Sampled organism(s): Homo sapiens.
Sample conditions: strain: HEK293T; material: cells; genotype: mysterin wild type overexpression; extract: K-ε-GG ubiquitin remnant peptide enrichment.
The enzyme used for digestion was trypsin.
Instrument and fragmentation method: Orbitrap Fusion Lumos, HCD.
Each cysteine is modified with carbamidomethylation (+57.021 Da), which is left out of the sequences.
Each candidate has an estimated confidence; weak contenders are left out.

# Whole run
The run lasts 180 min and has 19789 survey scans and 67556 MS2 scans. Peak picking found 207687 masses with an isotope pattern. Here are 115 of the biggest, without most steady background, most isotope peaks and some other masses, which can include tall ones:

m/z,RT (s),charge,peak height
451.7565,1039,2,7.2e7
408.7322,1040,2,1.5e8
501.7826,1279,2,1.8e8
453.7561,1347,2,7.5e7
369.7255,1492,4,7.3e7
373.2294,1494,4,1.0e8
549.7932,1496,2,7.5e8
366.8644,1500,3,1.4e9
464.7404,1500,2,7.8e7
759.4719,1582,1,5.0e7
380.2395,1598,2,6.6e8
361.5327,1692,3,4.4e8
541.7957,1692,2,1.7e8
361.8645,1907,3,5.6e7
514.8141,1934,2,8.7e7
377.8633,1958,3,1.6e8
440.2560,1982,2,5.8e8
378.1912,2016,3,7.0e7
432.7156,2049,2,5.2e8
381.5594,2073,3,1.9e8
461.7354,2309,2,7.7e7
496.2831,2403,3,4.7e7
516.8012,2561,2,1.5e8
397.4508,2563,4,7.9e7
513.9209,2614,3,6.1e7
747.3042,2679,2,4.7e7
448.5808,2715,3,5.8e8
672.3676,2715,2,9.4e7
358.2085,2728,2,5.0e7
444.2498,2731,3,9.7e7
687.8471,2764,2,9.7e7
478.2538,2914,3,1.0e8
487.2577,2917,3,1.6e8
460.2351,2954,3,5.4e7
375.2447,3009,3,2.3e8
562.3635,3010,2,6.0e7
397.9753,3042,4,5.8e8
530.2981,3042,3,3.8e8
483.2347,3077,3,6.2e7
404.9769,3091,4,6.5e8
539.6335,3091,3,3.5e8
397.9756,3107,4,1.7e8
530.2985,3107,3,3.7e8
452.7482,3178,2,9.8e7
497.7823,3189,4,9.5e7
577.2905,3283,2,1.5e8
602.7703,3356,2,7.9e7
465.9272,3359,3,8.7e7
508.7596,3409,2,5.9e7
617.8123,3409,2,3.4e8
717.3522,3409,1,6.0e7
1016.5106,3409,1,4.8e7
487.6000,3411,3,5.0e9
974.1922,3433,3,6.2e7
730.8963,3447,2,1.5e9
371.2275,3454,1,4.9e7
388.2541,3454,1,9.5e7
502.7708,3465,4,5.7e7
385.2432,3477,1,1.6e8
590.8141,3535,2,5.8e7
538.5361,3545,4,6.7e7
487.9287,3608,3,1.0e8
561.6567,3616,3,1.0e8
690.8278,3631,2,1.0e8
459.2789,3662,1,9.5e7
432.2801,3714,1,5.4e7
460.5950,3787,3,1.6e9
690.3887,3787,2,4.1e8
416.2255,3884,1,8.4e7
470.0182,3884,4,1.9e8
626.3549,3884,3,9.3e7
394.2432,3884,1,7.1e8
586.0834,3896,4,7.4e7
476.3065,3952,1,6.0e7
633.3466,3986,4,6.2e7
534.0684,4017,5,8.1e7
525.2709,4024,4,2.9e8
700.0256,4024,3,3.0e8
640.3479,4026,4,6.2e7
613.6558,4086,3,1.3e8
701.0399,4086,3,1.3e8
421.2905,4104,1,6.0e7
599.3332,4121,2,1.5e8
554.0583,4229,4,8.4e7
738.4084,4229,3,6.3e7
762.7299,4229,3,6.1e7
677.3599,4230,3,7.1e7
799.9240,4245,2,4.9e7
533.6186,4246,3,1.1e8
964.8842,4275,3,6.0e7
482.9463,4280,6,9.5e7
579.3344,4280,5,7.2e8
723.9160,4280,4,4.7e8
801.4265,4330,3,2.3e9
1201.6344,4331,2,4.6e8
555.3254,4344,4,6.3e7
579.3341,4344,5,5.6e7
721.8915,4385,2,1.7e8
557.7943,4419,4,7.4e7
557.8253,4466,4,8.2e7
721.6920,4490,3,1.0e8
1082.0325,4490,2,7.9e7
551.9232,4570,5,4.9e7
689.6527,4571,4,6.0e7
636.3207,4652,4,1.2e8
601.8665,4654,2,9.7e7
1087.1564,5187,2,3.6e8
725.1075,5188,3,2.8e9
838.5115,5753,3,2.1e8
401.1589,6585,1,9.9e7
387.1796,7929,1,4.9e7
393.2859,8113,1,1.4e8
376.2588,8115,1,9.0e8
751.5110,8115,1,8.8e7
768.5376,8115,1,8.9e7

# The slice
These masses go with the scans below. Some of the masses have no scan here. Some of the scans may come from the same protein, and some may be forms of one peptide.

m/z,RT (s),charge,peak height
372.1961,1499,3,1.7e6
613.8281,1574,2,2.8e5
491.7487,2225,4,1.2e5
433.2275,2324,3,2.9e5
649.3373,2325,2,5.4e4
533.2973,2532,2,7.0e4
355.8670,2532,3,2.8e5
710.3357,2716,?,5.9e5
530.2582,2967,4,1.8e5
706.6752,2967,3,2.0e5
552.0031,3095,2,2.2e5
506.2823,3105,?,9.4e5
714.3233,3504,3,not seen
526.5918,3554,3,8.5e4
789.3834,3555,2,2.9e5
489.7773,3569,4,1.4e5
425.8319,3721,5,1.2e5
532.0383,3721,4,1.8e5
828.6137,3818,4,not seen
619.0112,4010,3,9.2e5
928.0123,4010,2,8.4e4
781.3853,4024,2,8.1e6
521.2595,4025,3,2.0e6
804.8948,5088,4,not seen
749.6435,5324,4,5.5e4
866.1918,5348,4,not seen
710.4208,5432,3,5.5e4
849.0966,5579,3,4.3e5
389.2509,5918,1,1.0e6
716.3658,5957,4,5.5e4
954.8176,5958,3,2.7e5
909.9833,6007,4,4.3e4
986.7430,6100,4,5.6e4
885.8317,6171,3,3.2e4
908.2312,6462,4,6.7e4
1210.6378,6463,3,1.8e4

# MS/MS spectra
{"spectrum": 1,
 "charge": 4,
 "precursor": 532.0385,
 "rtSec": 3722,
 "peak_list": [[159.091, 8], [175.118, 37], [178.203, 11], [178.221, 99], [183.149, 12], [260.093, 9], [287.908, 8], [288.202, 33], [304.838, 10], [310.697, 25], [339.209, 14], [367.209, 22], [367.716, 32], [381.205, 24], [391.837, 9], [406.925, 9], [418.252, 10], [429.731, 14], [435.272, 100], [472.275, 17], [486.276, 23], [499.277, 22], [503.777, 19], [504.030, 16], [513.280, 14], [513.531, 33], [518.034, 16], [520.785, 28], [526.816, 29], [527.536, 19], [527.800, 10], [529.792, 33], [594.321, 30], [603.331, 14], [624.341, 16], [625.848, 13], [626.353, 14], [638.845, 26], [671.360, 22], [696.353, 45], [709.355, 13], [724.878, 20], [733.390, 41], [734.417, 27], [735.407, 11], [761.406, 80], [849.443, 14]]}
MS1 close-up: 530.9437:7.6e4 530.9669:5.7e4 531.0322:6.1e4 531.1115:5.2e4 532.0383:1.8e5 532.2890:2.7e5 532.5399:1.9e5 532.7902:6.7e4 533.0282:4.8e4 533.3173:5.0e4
Shortlist:
- IERPGAHPLSFADGK(gg)FLR, 99%
Peak annotations: 175.118 -> y1; 288.202 -> y2; 339.209 -> y4++; 367.716 -> y5++; 381.205 -> b7++; 418.252 -> y3-NH3; 429.731 -> b8++; 435.272 -> y3; 486.276 -> b9++; 520.785 -> b10-H2O++; 527.536 -> precursor-H2O++++; 529.792 -> b10++; 594.321 -> b11-H2O++; 603.331 -> b11++; 624.341 -> b6; 638.845 -> b12++; 671.360 -> y17+++; 696.353 -> b13++; 724.878 -> b14++; 734.417 -> y5; 761.406 -> b7; 849.443 -> y6

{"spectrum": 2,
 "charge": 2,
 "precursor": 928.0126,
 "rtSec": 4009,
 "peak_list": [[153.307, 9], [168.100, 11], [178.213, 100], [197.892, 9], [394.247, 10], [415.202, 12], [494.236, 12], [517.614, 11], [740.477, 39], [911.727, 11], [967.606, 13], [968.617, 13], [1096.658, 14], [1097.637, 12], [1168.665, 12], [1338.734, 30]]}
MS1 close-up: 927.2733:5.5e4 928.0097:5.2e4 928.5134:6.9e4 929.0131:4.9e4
Shortlist:
- AVFQANQENLPILK(gg)R, 90%
Peak annotations: 740.477 -> y5; 967.606 -> y7; 968.617 -> y7 iso1; 1096.658 -> y8; 1338.734 -> y10

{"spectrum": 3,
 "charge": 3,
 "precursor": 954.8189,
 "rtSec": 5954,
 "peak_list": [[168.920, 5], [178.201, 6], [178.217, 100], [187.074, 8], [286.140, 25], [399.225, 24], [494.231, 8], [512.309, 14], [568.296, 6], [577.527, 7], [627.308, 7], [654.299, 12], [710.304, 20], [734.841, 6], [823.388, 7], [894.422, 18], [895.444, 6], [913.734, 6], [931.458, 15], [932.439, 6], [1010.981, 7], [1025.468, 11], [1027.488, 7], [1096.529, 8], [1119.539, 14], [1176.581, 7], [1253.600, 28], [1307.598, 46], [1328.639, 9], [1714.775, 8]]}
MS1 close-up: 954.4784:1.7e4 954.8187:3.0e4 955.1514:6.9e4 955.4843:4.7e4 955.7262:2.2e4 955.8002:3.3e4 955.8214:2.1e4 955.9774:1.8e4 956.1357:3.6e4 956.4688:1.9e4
Shortlist:
- DAVLLLFANK(gg)QDLPNAMAISEMTDK, 90%
Peak annotations: 187.074 -> b2; 286.140 -> b3; 399.225 -> b4; 494.231 -> y4; 512.309 -> b5; 654.299 -> y12++; 710.304 -> y6; 823.388 -> y7; 894.422 -> y8; 1025.468 -> y9; 1119.539 -> y19++; 1307.598 -> y12

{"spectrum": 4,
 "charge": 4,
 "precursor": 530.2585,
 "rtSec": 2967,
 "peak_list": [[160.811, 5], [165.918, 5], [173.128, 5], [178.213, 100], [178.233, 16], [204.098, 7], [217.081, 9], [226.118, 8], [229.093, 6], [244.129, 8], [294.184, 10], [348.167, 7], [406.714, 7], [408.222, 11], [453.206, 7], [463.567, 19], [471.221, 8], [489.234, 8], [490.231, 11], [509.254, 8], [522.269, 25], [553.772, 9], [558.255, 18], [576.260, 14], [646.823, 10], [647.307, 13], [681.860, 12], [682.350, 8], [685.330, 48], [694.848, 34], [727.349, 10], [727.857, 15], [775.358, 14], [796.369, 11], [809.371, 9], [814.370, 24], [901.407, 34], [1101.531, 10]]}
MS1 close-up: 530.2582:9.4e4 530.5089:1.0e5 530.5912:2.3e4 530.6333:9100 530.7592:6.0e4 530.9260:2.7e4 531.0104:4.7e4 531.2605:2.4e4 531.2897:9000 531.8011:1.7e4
Shortlist:
- DKTGSSAQK(gg)SLSEYNNFK, 99%
Peak annotations: 217.081 -> int(SE); 226.118 -> b2-H2O; 229.093 -> int(NN); 244.129 -> b2; 294.184 -> y2; 408.222 -> y3; 471.221 -> b5-H2O; 489.234 -> b5; 509.254 -> b9++; 522.269 -> y4; 558.255 -> b6-H2O; 576.260 -> b6; 647.307 -> b7; 685.330 -> y5; 727.349 -> y11-H2O++; 727.857 -> y11-NH3++; 775.358 -> b8; 796.369 -> y6-H2O; 814.370 -> y6; 901.407 -> y7; 1101.531 -> y9

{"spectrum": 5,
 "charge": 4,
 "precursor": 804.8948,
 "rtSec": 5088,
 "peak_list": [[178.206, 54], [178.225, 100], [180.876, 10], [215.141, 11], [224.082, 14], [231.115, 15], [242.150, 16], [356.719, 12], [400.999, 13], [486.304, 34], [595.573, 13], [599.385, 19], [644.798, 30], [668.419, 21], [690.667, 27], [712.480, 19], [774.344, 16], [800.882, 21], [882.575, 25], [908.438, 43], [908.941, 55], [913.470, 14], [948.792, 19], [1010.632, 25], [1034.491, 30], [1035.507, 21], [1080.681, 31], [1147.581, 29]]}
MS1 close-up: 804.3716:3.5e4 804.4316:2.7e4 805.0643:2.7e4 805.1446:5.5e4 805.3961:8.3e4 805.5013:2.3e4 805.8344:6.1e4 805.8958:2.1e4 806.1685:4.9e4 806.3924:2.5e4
Shortlist:
- K(gg)MDEYVASLHLPTFDAHLTELTDEQAK, 60%
- something else, 40%
Peak annotations: 644.798 -> b10++; 690.667 -> b17+++; 800.882 -> y14-NH3++; 908.438 -> y16++; 908.941 -> y16++ iso1; 1034.491 -> y9; 1035.507 -> b17++; 1147.581 -> y10

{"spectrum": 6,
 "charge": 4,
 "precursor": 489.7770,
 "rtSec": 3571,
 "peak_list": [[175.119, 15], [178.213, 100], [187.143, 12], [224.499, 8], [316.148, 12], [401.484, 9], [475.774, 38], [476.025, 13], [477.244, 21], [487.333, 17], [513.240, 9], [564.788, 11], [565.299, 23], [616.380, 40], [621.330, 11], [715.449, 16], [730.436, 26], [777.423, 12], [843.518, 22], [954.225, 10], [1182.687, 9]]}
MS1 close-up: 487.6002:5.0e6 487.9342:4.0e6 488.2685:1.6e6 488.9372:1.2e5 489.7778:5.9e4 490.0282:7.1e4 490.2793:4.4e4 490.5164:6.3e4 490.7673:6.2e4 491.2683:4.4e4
Shortlist:
- SK(gg)QEALKNDLVEALKR, 55%
- SKQEALK(gg)NDLVEALKR, 35%
These differ only in where the modification sits.
Peak annotations under the best match: 175.119 -> y1; 487.333 -> y4; 564.788 -> b9++; 616.380 -> y5; 621.330 -> b10++; 715.449 -> y6

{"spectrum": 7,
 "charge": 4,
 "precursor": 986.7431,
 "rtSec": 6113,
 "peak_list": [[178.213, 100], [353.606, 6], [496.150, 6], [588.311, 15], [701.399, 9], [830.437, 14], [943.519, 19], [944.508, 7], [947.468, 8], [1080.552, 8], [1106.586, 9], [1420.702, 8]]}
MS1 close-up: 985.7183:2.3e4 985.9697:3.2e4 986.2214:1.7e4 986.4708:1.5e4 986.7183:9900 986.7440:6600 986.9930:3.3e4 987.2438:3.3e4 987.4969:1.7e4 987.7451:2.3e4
Shortlist:
- CSSILLHGK(gg)EQPLDEELKDAFQNAYLELGGLGER, 30%
- CSSILLHGKEQPLDEELK(gg)DAFQNAYLELGGLGER, 30%
- something else, 40%
These differ only in where the modification sits.
Peak annotations under the best match: 588.311 -> y6; 701.399 -> y7; 830.437 -> y8; 943.519 -> y9; 1106.586 -> y10

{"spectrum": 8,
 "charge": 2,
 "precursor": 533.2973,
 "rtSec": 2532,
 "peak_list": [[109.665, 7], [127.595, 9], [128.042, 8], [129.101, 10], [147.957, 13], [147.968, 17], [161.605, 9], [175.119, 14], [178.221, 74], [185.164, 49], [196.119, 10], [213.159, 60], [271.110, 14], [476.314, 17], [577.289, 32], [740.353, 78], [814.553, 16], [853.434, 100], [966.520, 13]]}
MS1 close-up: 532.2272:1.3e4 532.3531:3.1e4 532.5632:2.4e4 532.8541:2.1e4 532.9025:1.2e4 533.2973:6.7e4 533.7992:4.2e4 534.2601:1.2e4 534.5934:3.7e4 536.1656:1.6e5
Shortlist:
- VLLYCK(gg)R, 99%
Peak annotations: 175.119 -> y1; 185.164 -> a2; 213.159 -> b2; 577.289 -> y3; 740.353 -> y4; 853.434 -> y5; 966.520 -> y6

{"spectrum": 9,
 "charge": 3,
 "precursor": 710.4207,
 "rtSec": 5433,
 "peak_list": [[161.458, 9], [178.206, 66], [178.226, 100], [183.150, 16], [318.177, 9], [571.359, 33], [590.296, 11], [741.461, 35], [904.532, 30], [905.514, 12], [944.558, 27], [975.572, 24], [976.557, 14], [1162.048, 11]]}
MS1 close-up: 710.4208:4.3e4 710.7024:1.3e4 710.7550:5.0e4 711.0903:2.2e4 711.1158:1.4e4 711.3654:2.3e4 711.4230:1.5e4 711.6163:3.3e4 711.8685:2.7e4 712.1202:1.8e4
Shortlist:
- LK(gg)YLIGAAPIAYGLPVSLR, 90%
Peak annotations: 571.359 -> y5; 741.461 -> y7; 904.532 -> y8; 944.558 -> b8; 975.572 -> y9

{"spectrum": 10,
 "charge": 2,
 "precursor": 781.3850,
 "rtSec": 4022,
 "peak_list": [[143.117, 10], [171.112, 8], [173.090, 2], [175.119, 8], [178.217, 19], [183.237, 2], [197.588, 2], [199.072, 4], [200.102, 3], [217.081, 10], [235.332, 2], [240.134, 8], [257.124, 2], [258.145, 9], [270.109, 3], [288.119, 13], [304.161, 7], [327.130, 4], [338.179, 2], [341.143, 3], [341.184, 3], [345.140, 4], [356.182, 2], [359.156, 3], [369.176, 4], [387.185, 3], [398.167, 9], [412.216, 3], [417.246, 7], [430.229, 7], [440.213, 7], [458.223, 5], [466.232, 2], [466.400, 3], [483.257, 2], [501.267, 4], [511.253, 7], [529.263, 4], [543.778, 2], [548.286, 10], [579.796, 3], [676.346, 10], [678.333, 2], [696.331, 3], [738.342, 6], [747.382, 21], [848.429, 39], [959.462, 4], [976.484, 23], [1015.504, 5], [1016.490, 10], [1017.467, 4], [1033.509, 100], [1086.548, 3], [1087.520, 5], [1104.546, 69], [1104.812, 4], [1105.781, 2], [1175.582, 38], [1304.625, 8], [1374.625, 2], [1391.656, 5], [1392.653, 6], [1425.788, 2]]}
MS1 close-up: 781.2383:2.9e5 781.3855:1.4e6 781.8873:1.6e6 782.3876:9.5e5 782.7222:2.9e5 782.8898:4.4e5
Shortlist:
- GLSEAAGQTAQMLER, 99%
Peak annotations: 143.117 -> a2; 171.112 -> b2; 173.090 -> int(TA); 175.119 -> y1; 199.072 -> int(SE-H2O); 200.102 -> int(AQ); 217.081 -> int(SE); 240.134 -> b3-H2O; 257.124 -> int(AGQ); 258.145 -> b3; 270.109 -> int(SEA-H2O); 288.119 -> int(SEA); 304.161 -> y2; 359.156 -> int(SEAA); 369.176 -> b4-H2O; 387.185 -> b4; 417.246 -> y3; 430.229 -> a5; 440.213 -> b5-H2O; 458.223 -> b5; 501.267 -> a6; 511.253 -> b6-H2O; 529.263 -> b6; 548.286 -> y4; 676.346 -> y5; 696.331 -> y13++; 747.382 -> y6; 848.429 -> y7; 959.462 -> y8-NH3; 976.484 -> y8; 1015.504 -> y9-H2O; 1016.490 -> y9-NH3; 1033.509 -> y9; 1087.520 -> y10-NH3; 1104.546 -> y10; 1175.582 -> y11; 1304.625 -> y12; 1374.625 -> y13-NH3; 1391.656 -> y13; 1392.653 -> y13 iso1

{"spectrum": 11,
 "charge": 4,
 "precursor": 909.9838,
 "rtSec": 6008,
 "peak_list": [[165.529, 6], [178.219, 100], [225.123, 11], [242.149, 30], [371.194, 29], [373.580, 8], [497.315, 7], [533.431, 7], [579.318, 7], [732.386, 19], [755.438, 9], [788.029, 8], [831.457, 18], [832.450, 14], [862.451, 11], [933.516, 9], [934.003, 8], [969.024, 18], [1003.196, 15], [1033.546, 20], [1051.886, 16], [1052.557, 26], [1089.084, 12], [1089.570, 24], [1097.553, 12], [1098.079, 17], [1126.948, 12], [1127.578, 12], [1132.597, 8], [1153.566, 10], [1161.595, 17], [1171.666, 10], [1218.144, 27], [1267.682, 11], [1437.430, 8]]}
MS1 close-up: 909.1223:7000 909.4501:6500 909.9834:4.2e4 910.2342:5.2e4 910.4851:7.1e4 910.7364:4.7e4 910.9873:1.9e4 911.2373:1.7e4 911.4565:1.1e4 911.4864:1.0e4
Shortlist:
- LQEIFTEK(gg)VLQQEAEIDSIHQLVVGATENIK, 90%
Peak annotations: 225.123 -> b2-NH3; 242.149 -> b2; 371.194 -> b3; 732.386 -> b6; 831.457 -> y8; 933.516 -> y17++; 969.024 -> y18++; 1033.546 -> y19++; 1051.886 -> y27+++; 1089.570 -> y28+++; 1097.553 -> y20++; 1132.597 -> y29+++; 1161.595 -> y21++; 1171.666 -> y11; 1218.144 -> y22++; 1267.682 -> y23++

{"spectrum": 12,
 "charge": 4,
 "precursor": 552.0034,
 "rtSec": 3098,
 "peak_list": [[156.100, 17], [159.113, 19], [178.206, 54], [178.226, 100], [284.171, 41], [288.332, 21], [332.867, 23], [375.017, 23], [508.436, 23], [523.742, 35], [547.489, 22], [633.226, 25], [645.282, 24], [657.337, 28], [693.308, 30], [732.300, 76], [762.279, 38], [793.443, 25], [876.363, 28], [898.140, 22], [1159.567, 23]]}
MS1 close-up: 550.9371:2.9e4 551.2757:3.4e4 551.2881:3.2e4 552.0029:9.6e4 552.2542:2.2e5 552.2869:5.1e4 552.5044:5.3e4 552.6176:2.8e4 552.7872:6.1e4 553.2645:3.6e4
Shortlist:
- DRDMDELK(gg)KEVSMDDHK, 50%
- DRDMDELKK(gg)EVSMDDHK, 35%
These differ only in where the modification sits.
Peak annotations under the best match: 284.171 -> y2; 633.226 -> b5; 645.282 -> y15+++; 732.300 -> y6; 762.279 -> b6

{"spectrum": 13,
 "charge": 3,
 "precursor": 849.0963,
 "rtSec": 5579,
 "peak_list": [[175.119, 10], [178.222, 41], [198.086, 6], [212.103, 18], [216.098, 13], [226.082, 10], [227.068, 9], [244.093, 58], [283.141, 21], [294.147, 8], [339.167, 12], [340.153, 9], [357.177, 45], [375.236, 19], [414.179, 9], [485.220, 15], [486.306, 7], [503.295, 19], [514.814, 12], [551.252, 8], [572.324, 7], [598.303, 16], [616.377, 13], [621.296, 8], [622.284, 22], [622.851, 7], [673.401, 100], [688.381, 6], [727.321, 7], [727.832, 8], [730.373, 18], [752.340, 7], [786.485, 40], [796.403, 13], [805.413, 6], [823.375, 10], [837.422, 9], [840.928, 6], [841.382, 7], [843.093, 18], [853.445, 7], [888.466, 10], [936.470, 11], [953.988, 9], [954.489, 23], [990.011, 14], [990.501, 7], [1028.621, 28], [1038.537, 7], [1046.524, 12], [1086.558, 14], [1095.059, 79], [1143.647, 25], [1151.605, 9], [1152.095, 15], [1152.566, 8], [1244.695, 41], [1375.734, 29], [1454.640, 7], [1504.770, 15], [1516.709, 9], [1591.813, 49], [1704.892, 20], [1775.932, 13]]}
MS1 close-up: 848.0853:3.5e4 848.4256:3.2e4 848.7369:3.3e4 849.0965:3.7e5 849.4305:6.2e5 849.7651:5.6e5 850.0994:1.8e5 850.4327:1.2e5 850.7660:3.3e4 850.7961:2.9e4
Shortlist:
- QDLPNAMAISEMTDK(gg)LGLQSLR, 99%
Peak annotations: 175.119 -> y1; 212.103 -> int(PN); 216.098 -> a2; 226.082 -> b2-H2O; 227.068 -> b2-NH3; 244.093 -> b2; 283.141 -> int(PNA); 339.167 -> b3-H2O; 340.153 -> b3-NH3; 357.177 -> b3; 375.236 -> y3; 414.179 -> int(PNAM); 485.220 -> int(PNAMA); 503.295 -> y4; 514.814 -> y8++; 551.252 -> b5-NH3; 572.324 -> y9++; 598.303 -> int(PNAMAI); 616.377 -> y5; 621.296 -> b6-H2O; 622.284 -> b6-NH3; 622.851 -> y10++; 673.401 -> y6; 688.381 -> y11++; 730.373 -> y19+++; 752.340 -> b7-H2O; 786.485 -> y7; 796.403 -> y13++; 823.375 -> b8-H2O; 841.382 -> b8; 843.093 -> precursor-H2O+++; 888.466 -> y15++; 936.470 -> b9-H2O; 953.988 -> y16++; 1028.621 -> y8; 1046.524 -> y18++; 1095.059 -> y19++; 1143.647 -> y9; 1151.605 -> y20++; 1244.695 -> y10; 1375.734 -> y11; 1504.770 -> y12; 1591.813 -> y13; 1704.892 -> y14; 1775.932 -> y15

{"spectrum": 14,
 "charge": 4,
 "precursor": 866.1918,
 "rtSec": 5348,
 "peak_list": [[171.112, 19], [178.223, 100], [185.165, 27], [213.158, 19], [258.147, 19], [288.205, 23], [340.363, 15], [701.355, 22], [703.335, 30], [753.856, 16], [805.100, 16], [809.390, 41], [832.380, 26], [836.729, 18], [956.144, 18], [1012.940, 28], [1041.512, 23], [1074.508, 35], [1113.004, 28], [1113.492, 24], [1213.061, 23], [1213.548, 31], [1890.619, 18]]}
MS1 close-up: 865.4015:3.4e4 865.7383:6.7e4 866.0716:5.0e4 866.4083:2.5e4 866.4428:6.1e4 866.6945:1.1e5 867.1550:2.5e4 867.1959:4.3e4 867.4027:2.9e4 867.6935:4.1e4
Shortlist:
- VLQQEAEIDSIHQLVVGATENIK(gg)EGNEDIR, 60%
- something else, 40%
Peak annotations: 185.165 -> a2; 213.158 -> b2; 288.205 -> y2; 703.335 -> y6; 832.380 -> y7; 1041.512 -> y18-NH3++; 1074.508 -> y8

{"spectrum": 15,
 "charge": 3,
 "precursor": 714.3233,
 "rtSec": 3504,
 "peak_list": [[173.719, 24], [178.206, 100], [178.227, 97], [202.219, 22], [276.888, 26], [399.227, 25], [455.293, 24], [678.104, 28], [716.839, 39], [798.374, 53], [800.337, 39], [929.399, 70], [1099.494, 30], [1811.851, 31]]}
Shortlist:
- GDMK(gg)YGIYAVENEHMNR, 90%
Peak annotations: 716.839 -> y12++; 798.374 -> y13++; 800.337 -> y6; 929.399 -> y7; 1099.494 -> y9

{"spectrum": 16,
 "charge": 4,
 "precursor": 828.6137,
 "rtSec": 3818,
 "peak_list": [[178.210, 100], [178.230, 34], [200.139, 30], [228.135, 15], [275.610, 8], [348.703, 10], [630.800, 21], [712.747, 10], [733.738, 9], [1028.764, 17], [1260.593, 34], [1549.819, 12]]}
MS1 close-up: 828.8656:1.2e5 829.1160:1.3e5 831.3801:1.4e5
Shortlist:
- NICEGGEEMDNK(gg)FGVEQPEGDEDLTKEK, 60%
- something else, 40%
Peak annotations: 200.139 -> a2; 228.135 -> b2; 630.800 -> y11++; 1028.764 -> y26+++; 1260.593 -> y11

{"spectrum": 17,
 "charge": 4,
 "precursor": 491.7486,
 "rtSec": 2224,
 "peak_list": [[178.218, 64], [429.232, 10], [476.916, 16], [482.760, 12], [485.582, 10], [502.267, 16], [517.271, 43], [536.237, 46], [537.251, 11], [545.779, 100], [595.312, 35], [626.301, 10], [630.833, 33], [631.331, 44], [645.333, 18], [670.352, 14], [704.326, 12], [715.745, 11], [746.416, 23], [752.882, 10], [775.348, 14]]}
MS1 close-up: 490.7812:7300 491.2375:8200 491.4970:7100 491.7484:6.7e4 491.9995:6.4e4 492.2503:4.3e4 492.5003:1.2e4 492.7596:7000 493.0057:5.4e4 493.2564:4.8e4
Shortlist:
- DKYEPAAVSEQGDKK(gg)GK, 40%
- DKYEPAAVSEQGDK(gg)KGK, 40%
- something else, 20%
These differ only in where the modification sits.
Peak annotations under the best match: 429.232 -> y7-NH3++; 476.916 -> y13+++; 502.267 -> y8++; 536.237 -> b4; 545.779 -> y9++; 595.312 -> y10++; 630.833 -> y11++; 631.331 -> y11++ iso1; 704.326 -> b6; 746.416 -> y6

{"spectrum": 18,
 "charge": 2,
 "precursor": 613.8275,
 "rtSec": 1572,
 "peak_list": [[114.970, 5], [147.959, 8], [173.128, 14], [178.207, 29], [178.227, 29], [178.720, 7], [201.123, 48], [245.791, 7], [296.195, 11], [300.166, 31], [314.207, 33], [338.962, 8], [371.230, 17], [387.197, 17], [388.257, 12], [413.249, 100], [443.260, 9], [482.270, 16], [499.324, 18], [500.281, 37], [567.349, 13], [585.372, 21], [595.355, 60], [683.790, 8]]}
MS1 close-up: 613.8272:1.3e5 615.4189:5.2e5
Shortlist: no reliable match

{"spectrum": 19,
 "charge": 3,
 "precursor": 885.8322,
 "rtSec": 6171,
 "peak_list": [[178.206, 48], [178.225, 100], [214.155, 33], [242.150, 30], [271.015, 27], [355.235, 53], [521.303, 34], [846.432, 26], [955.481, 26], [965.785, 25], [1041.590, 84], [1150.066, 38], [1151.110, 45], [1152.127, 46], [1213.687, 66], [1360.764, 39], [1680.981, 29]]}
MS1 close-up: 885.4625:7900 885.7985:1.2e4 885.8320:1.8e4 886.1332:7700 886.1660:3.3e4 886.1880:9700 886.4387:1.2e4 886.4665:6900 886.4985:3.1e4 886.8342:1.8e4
Shortlist:
- QLLPMLLQGTSIFTAPK(gg)EIAEIK, 50%
- QLLPMLLQGTSIFTAPKEIAEIK(gg), 10%
- something else, 40%
These differ only in where the modification sits.
Peak annotations under the best match: 214.155 -> a2; 242.150 -> b2; 355.235 -> b3; 521.303 -> y8++; 1041.590 -> y8; 1151.110 -> y20++; 1213.687 -> y10; 1360.764 -> y11

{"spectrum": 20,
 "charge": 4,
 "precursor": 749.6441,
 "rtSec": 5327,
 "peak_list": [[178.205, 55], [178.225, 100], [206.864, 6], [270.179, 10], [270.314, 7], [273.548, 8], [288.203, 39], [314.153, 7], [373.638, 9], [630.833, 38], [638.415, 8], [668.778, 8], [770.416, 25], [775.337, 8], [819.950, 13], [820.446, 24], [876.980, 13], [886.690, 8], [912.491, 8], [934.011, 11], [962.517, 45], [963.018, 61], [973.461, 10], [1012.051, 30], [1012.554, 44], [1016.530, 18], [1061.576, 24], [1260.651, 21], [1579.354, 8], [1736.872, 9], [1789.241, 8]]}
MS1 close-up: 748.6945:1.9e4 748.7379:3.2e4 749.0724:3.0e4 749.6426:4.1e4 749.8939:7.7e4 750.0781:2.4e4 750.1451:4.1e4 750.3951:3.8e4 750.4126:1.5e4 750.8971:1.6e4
Shortlist:
- MSINAEEVVVGDLVEVK(gg)GGDRIPADLR, 90%
Peak annotations: 288.203 -> y2; 314.153 -> b3-H2O; 770.416 -> y13++; 775.337 -> b7; 819.950 -> y14++; 820.446 -> y14++ iso1; 934.011 -> y16++; 962.517 -> y17++; 963.018 -> y17++ iso1; 973.461 -> b9; 1012.051 -> y18++; 1012.554 -> y9; 1061.576 -> y19++

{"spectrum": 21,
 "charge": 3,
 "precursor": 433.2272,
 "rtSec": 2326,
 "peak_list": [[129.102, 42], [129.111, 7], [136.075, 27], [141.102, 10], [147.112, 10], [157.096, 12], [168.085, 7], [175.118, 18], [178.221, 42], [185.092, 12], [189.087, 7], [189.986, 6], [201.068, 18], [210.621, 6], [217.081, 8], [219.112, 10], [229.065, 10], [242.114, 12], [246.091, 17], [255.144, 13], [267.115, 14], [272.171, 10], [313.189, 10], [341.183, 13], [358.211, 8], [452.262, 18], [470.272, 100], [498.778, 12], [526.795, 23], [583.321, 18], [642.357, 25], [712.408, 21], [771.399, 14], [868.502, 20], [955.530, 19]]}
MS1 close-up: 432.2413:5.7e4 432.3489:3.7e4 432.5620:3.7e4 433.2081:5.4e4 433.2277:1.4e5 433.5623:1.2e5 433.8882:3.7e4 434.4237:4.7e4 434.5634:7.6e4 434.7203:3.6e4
Shortlist:
- MNPSGVK(gg)PTPR, 99%
Peak annotations: 129.102 -> int(GV-CO); 157.096 -> int(GV); 175.118 -> y1; 185.092 -> int(PS); 229.065 -> b2-NH3; 242.114 -> int(PSG); 246.091 -> b2; 255.144 -> y2-NH3; 272.171 -> y2; 341.183 -> int(PSGV); 452.262 -> y4-H2O; 470.272 -> y4; 526.795 -> y9++; 583.321 -> int(PSGVK(gg)); 712.408 -> y5; 868.502 -> y7; 955.530 -> y8

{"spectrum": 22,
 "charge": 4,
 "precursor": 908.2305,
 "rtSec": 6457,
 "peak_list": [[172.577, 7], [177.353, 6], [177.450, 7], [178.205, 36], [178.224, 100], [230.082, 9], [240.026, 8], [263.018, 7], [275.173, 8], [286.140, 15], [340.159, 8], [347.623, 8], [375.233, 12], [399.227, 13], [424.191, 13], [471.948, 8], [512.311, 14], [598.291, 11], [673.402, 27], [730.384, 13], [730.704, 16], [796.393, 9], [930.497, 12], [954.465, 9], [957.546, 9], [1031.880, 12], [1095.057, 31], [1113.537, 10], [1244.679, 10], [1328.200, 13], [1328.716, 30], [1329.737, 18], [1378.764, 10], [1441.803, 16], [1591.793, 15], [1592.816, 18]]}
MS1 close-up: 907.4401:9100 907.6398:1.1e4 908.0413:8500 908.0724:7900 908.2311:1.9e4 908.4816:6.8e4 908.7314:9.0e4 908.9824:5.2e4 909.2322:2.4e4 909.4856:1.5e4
Against scan 3, the neutral mass is about 767.46 Da heavier. Recurring here: that scan's b3, b4 and b5.
Shortlist:
- DAVLLLFANKQDLPNAMAISEMTDK(gg)LGLQSLR, 90%
Peak annotations: 286.140 -> b3; 375.233 -> y3; 399.227 -> b4; 512.311 -> b5; 673.402 -> y6; 730.384 -> y19+++; 796.393 -> y13++; 957.546 -> b9; 1095.057 -> y19++; 1244.679 -> y10; 1328.200 -> y23-H2O++; 1328.716 -> b12; 1441.803 -> b13; 1591.793 -> y13

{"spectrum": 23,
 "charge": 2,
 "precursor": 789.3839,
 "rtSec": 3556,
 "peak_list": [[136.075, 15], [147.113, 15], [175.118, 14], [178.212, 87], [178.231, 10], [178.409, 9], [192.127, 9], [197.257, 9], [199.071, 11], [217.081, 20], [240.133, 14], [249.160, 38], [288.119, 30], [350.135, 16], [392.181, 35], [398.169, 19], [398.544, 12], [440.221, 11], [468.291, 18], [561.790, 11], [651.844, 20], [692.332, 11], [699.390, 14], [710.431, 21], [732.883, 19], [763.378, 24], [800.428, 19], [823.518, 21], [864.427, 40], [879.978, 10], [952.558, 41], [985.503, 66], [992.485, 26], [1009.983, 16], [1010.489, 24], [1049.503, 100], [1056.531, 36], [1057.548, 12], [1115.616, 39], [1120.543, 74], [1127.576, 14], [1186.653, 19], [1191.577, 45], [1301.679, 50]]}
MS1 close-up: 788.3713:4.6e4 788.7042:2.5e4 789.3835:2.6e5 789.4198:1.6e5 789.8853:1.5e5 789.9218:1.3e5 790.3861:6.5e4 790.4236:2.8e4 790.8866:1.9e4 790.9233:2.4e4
Compared with scan 10, this peptide measures about 16.00 Da heavier. Recurring here: that scan's y1. Shifted by that mass: that scan's y5 to 692.332, y6 to 763.378, y7 to 864.427, y8 to 992.485, y9 to 1049.503.
Shortlist:
- GLSEAAGQTAQM(ox)LER, 99%
Peak annotations: 175.118 -> y1; 240.133 -> b3-H2O; 288.119 -> int(SEA); 692.332 -> y5; 763.378 -> y6; 800.428 -> y7-CH4SO; 864.427 -> y7; 985.503 -> y9-CH4SO; 992.485 -> y8; 1049.503 -> y9; 1120.543 -> y10; 1127.576 -> y11-CH4SO; 1191.577 -> y11

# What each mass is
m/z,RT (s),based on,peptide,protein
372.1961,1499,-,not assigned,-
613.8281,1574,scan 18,not assigned,-
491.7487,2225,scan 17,DKYEPAAVSEQGDKK(gg)GK (site uncertain),ATP1A1
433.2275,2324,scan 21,MNPSGVK(gg)PTPR,KLHDC4
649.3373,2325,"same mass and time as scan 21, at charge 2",MNPSGVK(gg)PTPR,KLHDC4
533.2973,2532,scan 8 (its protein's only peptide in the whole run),VLLYCK(gg)R,MMP15 (rests on one peptide)
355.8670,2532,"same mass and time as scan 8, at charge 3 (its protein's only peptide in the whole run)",VLLYCK(gg)R,MMP15 (rests on one peptide)
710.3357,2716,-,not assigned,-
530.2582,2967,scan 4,DKTGSSAQK(gg)SLSEYNNFK,POLR2A
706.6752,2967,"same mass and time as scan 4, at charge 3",DKTGSSAQK(gg)SLSEYNNFK,POLR2A
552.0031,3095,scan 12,DRDMDELK(gg)KEVSMDDHK (site uncertain),ATP1A1
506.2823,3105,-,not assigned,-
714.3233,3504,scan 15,GDMK(gg)YGIYAVENEHMNR,VTI1B
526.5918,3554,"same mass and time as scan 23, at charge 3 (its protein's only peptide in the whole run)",GLSEAAGQTAQM(ox)LER,KIF4A (rests on one peptide)
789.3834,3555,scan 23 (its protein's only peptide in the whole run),GLSEAAGQTAQM(ox)LER,KIF4A (rests on one peptide)
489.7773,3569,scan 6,SK(gg)QEALKNDLVEALKR (site uncertain),CAPZB
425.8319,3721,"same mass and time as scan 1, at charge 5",IERPGAHPLSFADGK(gg)FLR,UHRF2
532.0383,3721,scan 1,IERPGAHPLSFADGK(gg)FLR,UHRF2
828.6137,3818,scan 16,NICEGGEEMDNK(gg)FGVEQPEGDEDLTKEK (uncertain),"POLR2A, if the peptide is right"
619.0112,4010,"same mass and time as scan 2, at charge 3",AVFQANQENLPILK(gg)R,ATP1A1
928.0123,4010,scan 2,AVFQANQENLPILK(gg)R,ATP1A1
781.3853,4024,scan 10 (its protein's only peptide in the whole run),GLSEAAGQTAQMLER,KIF4A (rests on one peptide)
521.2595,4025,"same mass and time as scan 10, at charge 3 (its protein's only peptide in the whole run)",GLSEAAGQTAQMLER,KIF4A (rests on one peptide)
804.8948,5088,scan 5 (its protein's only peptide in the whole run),K(gg)MDEYVASLHLPTFDAHLTELTDEQAK (uncertain),"AHCYL2, if the peptide is right (rests on one peptide)"
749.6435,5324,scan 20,MSINAEEVVVGDLVEVK(gg)GGDRIPADLR,ATP1A1
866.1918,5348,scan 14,VLQQEAEIDSIHQLVVGATENIK(gg)EGNEDIR (uncertain),"STX18, if the peptide is right"
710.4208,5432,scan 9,LK(gg)YLIGAAPIAYGLPVSLR,ESPL1
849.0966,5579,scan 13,QDLPNAMAISEMTDK(gg)LGLQSLR,ARF4
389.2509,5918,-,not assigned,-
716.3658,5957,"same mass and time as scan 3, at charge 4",DAVLLLFANK(gg)QDLPNAMAISEMTDK,ARF4
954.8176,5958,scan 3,DAVLLLFANK(gg)QDLPNAMAISEMTDK,ARF4
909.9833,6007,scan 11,LQEIFTEK(gg)VLQQEAEIDSIHQLVVGATENIK,STX18
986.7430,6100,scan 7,CSSILLHGK(gg)EQPLDEELKDAFQNAYLELGGLGER (only a guess),"ATP1A1, if the peptide is right"
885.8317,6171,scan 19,QLLPMLLQGTSIFTAPK(gg)EIAEIK (only a guess),"MOV10, if the peptide is right"
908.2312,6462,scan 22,DAVLLLFANKQDLPNAMAISEMTDK(gg)LGLQSLR,ARF4
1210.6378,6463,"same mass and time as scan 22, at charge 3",DAVLLLFANKQDLPNAMAISEMTDK(gg)LGLQSLR,ARF4

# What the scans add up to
- Scans 2, 12, 17 and 20: 4 peptides of Sodium/potassium-transporting ATPase subunit alpha-1 (ATP1A1, P05023). These scans cover residues 8-24, 29-45, 178-204 and 431-445 of its 1023 residues. Scan 7 may belong here too.
- Scans 3, 13 and 22: 3 peptides of ADP-ribosylation factor 4 (ARF4, P18085). These scans cover residues 118-149 of its 180 residues.